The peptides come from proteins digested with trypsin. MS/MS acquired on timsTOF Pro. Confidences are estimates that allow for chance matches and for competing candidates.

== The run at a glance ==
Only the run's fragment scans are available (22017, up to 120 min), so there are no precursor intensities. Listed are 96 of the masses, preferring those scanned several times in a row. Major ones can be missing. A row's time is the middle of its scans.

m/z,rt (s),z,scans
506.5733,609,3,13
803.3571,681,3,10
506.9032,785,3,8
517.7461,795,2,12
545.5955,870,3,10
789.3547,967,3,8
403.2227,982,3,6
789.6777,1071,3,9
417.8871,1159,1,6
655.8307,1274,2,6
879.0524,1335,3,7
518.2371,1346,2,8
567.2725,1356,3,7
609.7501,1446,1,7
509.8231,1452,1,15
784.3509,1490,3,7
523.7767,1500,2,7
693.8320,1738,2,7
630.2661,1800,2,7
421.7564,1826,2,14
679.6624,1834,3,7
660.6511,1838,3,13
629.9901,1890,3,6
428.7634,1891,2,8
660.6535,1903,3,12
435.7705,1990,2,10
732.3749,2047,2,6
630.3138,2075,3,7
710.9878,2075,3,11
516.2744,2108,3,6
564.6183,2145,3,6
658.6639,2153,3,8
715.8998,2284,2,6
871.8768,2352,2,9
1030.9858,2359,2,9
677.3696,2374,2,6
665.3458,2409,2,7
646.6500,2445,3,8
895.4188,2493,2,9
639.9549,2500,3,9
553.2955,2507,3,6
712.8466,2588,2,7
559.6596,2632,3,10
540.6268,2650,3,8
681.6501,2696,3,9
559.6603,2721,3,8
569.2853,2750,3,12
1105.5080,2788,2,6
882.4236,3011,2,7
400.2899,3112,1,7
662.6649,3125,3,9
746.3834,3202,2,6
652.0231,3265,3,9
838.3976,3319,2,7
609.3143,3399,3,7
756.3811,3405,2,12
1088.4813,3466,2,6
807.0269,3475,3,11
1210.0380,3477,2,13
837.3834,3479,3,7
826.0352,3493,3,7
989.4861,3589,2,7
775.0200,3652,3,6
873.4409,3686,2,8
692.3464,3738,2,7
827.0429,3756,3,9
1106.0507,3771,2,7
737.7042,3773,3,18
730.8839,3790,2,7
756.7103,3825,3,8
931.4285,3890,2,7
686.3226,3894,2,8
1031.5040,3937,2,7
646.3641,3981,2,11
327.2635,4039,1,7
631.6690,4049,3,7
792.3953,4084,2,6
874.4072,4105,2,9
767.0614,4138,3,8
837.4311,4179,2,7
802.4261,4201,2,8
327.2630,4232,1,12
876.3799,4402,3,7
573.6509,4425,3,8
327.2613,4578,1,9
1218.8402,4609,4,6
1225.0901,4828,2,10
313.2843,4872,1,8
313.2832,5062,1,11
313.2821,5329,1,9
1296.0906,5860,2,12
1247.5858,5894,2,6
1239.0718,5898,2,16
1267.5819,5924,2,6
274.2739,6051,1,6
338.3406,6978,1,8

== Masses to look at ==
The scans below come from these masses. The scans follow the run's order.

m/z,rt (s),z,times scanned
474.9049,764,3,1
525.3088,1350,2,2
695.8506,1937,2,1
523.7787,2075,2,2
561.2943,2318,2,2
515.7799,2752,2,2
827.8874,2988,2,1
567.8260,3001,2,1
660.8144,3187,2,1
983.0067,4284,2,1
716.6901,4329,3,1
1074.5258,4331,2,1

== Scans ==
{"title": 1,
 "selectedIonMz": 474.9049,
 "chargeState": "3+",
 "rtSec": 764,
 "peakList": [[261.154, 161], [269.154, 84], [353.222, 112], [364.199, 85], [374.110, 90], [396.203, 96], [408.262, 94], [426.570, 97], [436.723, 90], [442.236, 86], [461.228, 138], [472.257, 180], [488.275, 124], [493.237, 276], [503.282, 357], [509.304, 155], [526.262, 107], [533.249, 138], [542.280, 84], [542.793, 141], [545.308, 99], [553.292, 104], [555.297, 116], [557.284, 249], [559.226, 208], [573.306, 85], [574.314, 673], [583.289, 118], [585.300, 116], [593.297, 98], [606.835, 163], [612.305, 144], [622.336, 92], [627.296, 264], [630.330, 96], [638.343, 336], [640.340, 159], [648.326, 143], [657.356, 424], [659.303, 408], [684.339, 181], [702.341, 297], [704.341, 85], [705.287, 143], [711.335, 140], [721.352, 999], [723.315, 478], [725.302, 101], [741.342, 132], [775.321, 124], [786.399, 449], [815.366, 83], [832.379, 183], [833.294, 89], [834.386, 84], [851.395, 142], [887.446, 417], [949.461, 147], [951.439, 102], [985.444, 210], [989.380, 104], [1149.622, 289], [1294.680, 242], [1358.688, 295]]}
Assignment: M(ox)KPVTEM(ox)AEINK - confident, 99%
Peak assignments: 261.15 (y2) | 408.26 (b4-CH4SO) | 472.26 (b4) | 503.28 (y4) | 509.30 (b5-CH4SO) | 545.31 (a5) | 555.30 (b5-H2O) | 557.28 (y5-NH3) | 573.31 (b5) | 574.31 (y5) | 638.34 (y11^2+) | 657.36 (y6-CH4SO) | 684.34 (b6-H2O) | 702.34 (b6) | 721.35 (y6) | 786.40 (y7-CH4SO) | 832.38 (y7-H2O) | 887.45 (y8-CH4SO) | 951.44 (y8)

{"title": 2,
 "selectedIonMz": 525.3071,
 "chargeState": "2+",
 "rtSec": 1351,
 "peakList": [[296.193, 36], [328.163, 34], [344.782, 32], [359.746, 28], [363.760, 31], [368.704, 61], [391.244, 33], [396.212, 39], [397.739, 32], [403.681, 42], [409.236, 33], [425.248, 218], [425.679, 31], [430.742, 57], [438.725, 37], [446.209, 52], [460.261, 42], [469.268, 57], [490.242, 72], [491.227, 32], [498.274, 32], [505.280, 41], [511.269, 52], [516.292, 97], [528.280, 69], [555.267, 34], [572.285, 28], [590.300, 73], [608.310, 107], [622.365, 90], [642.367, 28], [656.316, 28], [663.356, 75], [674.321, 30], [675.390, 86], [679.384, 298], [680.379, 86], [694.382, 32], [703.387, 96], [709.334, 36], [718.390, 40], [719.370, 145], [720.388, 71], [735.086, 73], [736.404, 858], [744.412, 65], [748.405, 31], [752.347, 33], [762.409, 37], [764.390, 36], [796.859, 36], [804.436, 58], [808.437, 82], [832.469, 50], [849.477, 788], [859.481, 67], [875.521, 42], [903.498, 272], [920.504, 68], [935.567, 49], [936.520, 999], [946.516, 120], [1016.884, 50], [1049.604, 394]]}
Assignment: LSIGGGRYVK - confident, 99%
Peak assignments: 296.19 (b3-H2O) | 368.70 (y7^2+) | 425.25 (y8^2+) | 622.37 (y5) | 679.38 (y6) | 736.40 (y7) | 804.44 (b8) | 832.47 (y8-NH3) | 903.50 (b9) | 936.52 (y9) | 1049.60 (p)

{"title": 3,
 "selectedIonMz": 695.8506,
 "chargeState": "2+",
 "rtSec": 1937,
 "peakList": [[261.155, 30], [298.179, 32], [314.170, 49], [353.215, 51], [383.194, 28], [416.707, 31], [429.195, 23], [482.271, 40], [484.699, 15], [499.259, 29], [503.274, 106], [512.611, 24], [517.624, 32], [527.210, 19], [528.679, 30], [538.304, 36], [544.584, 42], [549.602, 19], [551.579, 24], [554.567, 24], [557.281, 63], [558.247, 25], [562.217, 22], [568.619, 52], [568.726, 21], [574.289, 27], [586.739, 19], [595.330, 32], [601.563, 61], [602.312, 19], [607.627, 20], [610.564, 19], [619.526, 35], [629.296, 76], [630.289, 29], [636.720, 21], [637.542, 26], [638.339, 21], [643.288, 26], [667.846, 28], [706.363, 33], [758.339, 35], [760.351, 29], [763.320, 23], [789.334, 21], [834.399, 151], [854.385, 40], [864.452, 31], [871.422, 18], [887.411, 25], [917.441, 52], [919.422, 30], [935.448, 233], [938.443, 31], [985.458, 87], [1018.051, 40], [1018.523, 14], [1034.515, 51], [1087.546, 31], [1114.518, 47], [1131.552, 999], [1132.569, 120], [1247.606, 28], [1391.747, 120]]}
Assignment: MKPVTEMAEINK - confident, 99%
Peak assignments: 261.16 (y2) | 314.17 (int AEI) | 557.28 (y10-H2O^2+) | 629.30 (int PVTEMA) | 834.40 (y7) | 917.44 (y8-H2O) | 935.45 (y8) | 1034.52 (y9)

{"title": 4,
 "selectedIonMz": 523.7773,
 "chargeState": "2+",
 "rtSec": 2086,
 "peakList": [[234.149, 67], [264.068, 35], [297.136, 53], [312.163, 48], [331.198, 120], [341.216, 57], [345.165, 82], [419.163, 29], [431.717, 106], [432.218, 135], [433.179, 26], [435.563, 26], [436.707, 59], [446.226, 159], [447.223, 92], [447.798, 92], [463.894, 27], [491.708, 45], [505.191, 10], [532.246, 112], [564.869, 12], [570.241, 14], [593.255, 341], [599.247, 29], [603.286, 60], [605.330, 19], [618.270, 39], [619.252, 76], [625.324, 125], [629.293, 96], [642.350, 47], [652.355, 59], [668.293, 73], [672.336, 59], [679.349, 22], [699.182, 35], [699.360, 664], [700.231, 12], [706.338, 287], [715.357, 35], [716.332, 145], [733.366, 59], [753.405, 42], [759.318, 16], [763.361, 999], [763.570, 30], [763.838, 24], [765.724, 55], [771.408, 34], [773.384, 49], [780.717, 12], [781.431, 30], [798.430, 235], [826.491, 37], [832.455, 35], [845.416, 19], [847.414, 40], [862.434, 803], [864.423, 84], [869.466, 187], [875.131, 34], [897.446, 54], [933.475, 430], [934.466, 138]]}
Assignment: LAVGLM(ox)DPSK - confident, 99%
Peak assignments: 234.15 (y2) | 297.14 (y5^2+) | 331.20 (y3) | 341.22 (b4) | 345.17 (y6-NH3^2+) | 431.72 (y8^2+) | 446.23 (y4) | 593.26 (y5) | 642.35 (y6-CH4SO) | 706.34 (y6) | 763.36 (y7) | 798.43 (y8-CH4SO) | 845.42 (y8-NH3) | 862.43 (y8) | 933.48 (y9)

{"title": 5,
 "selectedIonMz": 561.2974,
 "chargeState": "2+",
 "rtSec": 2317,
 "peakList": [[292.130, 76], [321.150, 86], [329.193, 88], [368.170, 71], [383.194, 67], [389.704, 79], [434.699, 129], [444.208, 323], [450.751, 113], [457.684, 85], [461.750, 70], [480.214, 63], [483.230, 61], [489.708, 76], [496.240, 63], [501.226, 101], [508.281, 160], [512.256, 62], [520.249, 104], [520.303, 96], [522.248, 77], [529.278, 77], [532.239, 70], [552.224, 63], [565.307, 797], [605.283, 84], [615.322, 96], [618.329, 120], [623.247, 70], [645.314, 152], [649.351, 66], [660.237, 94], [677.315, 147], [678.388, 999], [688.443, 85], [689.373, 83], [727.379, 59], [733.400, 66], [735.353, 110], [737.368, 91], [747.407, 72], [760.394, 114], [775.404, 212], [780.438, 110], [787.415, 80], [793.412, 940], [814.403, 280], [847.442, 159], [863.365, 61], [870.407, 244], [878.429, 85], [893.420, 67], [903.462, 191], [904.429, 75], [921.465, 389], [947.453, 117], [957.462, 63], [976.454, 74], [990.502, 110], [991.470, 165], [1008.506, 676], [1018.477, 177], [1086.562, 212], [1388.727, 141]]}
Assignment: LSQDIGYGIR - confident, 99%
Peak assignments: 444.21 (b4) | 496.24 (y9-NH3^2+) | 508.28 (y4) | 565.31 (y5) | 678.39 (y6) | 775.40 (y7-H2O) | 793.41 (y7) | 903.46 (y8-H2O) | 904.43 (y8-NH3) | 921.47 (y8) | 990.50 (y9-H2O) | 991.47 (y9-NH3) | 1008.51 (y9)

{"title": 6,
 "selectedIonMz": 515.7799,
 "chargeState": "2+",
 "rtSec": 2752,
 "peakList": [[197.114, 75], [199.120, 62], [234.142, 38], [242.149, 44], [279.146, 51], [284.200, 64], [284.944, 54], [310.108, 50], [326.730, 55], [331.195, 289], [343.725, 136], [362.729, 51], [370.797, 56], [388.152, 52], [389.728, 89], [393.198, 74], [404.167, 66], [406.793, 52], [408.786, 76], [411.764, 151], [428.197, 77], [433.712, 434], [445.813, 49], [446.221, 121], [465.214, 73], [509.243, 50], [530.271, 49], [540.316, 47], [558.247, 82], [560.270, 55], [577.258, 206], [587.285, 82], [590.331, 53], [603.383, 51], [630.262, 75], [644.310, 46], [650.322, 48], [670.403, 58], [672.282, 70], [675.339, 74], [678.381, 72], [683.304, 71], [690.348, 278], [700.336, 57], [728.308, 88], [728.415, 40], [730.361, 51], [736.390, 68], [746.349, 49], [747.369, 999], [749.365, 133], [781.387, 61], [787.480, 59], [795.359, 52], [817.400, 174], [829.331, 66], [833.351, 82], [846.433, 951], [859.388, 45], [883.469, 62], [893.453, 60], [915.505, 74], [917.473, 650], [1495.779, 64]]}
Relative to scan 4, this peptide measures about 15.99 Da lighter. Shared peaks include that scan's y2, y3 and y4. Moved by the same mass: that scan's y5 to 577.26, y6 to 690.35, y7 to 747.37, y8 to 846.43, y9 to 917.47.
Assignment: LAVGLMDPSK - confident, 99%
Peak assignments: 234.14 (y2) | 284.20 (b3) | 331.20 (y3) | 446.22 (y4) | 577.26 (y5) | 690.35 (y6) | 747.37 (y7) | 846.43 (y8) | 917.47 (y9)

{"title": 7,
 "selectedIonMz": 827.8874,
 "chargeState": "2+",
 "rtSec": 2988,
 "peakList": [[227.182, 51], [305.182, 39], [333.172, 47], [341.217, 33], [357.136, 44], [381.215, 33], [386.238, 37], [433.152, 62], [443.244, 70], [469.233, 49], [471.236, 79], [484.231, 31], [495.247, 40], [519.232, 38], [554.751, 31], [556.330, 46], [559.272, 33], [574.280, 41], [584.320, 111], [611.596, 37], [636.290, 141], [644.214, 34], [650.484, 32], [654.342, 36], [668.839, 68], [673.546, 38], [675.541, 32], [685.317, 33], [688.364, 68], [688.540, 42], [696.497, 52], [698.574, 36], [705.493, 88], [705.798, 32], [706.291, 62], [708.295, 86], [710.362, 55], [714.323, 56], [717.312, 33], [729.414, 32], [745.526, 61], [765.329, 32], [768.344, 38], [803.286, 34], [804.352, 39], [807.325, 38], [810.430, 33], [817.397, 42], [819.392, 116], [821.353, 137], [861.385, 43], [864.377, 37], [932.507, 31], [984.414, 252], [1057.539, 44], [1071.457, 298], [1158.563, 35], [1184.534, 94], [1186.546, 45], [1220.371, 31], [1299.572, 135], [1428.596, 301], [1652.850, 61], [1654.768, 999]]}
Assignment: LLEDLSYNASDETGK - confident, 99%
Peak assignments: 305.18 (y3) | 433.15 (int SDET) | 443.24 (a4) | 471.24 (b4) | 556.33 (a5) | 584.32 (b5) | 636.29 (y6) | 705.80 (y13-H2O^2+) | 706.29 (y13-NH3^2+) | 804.35 (y8-NH3) | 819.39 (p-NH3^2+) | 821.35 (y8) | 984.41 (y9) | 1071.46 (y10) | 1184.53 (y11) | 1299.57 (y12) | 1428.60 (y13) | 1654.77 (p)

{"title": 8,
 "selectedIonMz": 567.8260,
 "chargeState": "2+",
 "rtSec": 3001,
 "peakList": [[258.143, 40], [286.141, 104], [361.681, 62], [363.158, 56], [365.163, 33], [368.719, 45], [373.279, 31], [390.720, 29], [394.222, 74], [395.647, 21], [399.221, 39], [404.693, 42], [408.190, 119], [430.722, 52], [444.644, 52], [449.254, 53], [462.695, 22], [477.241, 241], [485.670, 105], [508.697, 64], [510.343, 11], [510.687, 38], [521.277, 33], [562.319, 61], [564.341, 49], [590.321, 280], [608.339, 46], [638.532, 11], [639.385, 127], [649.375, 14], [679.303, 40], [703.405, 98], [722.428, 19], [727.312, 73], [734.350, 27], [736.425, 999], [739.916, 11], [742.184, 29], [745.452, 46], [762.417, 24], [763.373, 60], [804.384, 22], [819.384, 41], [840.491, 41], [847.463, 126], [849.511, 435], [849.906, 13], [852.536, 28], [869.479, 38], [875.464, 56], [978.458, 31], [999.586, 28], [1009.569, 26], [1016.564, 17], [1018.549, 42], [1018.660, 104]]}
Assignment: DGIIPEHIIK - confident, 99%
Peak assignments: 258.14 (a3) | 286.14 (b3) | 368.72 (y6^2+) | 373.28 (y3) | 399.22 (b4) | 477.24 (int IPEH) | 510.34 (y4) | 639.39 (y5) | 736.43 (y6) | 847.46 (a8) | 849.51 (y7) | 875.46 (b8)

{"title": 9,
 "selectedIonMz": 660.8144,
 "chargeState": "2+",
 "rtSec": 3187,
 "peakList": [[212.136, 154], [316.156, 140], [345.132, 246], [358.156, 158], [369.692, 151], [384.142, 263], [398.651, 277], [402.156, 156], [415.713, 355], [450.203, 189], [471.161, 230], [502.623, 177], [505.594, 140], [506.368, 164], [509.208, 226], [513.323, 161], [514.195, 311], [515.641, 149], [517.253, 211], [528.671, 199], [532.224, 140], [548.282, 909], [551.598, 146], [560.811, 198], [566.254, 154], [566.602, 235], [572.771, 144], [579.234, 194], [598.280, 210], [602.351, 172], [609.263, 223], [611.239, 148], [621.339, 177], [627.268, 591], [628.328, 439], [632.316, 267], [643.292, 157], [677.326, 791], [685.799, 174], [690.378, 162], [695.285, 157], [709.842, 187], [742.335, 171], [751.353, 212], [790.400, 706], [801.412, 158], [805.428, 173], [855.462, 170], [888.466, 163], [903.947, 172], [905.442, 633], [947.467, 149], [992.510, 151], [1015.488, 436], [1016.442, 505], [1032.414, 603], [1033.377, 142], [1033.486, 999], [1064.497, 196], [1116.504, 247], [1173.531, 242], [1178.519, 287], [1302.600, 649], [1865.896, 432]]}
Assignment: WTQDLEFEPR - confident, 99%
Peak assignments: 514.20 (b4-NH3) | 517.25 (y8^2+) | 548.28 (y4) | 627.27 (b5-NH3) | 677.33 (y5) | 790.40 (y6) | 905.44 (y7) | 1015.49 (y8-H2O) | 1032.41 (b8-NH3) | 1033.49 (y8)

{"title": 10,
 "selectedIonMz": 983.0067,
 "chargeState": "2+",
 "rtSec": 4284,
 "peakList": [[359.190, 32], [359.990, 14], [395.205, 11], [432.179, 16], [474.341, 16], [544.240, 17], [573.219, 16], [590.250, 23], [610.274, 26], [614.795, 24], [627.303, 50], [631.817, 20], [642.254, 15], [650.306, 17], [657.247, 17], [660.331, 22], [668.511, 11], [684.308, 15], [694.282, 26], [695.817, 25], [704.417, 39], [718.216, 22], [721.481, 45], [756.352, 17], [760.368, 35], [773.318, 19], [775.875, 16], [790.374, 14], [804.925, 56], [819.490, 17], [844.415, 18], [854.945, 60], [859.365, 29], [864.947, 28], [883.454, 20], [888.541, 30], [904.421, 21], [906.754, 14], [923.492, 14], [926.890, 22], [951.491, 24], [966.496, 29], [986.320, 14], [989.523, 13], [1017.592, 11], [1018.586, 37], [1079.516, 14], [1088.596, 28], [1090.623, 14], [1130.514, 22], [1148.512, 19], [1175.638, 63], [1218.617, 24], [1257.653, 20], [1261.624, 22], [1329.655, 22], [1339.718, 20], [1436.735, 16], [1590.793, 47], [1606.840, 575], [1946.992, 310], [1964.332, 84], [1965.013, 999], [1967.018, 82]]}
Assignment: LSGTPGNYSAEAIETITLK - probable, 90%
Peak assignments: 359.19 (b4) | 610.27 (b7-NH3) | 627.30 (b7) | 704.42 (y6) | 790.37 (b8) | 888.54 (y8) | 1017.59 (y9) | 1130.51 (b12-H2O) | 1148.51 (b12) | 1175.64 (y11) | 1261.62 (b13) | 1606.84 (y15) | 1965.01 (p)

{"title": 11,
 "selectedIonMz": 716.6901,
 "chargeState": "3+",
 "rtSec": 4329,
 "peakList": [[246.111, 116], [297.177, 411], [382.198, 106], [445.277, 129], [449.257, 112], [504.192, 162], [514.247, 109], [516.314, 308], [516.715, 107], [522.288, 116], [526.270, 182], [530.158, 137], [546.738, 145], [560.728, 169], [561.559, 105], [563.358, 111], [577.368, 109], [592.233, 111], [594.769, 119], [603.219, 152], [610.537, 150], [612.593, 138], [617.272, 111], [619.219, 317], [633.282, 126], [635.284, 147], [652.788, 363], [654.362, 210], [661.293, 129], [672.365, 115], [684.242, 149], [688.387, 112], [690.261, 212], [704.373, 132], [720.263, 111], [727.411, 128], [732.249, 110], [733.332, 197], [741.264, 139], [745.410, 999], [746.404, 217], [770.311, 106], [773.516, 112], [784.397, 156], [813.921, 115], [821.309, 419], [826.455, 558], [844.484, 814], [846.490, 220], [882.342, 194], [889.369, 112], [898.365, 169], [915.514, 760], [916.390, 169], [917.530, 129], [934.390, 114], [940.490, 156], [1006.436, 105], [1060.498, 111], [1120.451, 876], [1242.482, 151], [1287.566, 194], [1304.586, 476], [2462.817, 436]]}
Assignment: SGETEDTTIADLAVGTAAGQIK - confident, 99%
Peak assignments: 246.11 (a3) | 445.28 (y4) | 449.26 (y10-H2O^2+) | 504.19 (b5) | 516.31 (y5) | 619.22 (b6) | 688.39 (y7) | 720.26 (b7) | 727.41 (y8-H2O) | 745.41 (y8) | 813.92 (y17-H2O^2+) | 821.31 (b8) | 844.48 (y9) | 915.51 (y10) | 916.39 (b9-H2O) | 934.39 (b9) | 1120.45 (b11) | 1304.59 (b13)

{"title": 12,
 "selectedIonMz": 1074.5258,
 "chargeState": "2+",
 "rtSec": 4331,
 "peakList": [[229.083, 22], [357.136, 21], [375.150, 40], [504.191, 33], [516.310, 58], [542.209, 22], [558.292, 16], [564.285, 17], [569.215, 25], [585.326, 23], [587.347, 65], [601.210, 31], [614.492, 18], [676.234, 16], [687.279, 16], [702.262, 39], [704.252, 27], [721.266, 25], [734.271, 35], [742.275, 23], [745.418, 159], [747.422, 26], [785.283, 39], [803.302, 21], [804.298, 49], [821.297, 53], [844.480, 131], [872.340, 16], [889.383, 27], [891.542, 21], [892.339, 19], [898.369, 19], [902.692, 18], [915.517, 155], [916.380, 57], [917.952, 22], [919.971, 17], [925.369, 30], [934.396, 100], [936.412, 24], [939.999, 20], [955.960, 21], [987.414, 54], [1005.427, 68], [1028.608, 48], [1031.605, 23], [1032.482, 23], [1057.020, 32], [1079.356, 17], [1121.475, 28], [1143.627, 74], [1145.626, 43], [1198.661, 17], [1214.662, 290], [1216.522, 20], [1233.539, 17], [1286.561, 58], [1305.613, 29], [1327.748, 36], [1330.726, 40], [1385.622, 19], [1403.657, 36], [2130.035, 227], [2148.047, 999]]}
Same neutral mass as scan 11, at another charge and at about the same time. Recurring here: scan 11's b5, b8, b9, y5, y8, y9 and y10.
Assignment: SGETEDTTIADLAVGTAAGQIK - confident, 99%
Peak assignments: 357.14 (b4-H2O) | 375.15 (b4) | 504.19 (b5) | 516.31 (y5) | 587.35 (y6) | 601.21 (b6-H2O) | 702.26 (b7-H2O) | 745.42 (y8) | 803.30 (b8-H2O) | 821.30 (b8) | 844.48 (y9) | 915.52 (y10) | 916.38 (b9-H2O) | 934.40 (b9) | 987.41 (b10-H2O) | 1005.43 (b10) | 1028.61 (y11) | 1143.63 (y12) | 1214.66 (y13) | 1233.54 (b12) | 1286.56 (b13-H2O) | 1327.75 (y14) | 1385.62 (b14-H2O) | 1403.66 (b14) | 2148.05 (p)

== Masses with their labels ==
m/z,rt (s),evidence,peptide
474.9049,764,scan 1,M(ox)KPVTEM(ox)AEINK
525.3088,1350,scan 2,LSIGGGRYVK
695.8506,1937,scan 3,MKPVTEMAEINK
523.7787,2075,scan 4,LAVGLM(ox)DPSK
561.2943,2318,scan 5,LSQDIGYGIR
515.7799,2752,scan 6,LAVGLMDPSK
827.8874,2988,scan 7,LLEDLSYNASDETGK
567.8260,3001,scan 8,DGIIPEHIIK
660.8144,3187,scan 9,WTQDLEFEPR
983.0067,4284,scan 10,LSGTPGNYSAEAIETITLK
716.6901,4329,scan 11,SGETEDTTIADLAVGTAAGQIK
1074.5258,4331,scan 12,SGETEDTTIADLAVGTAAGQIK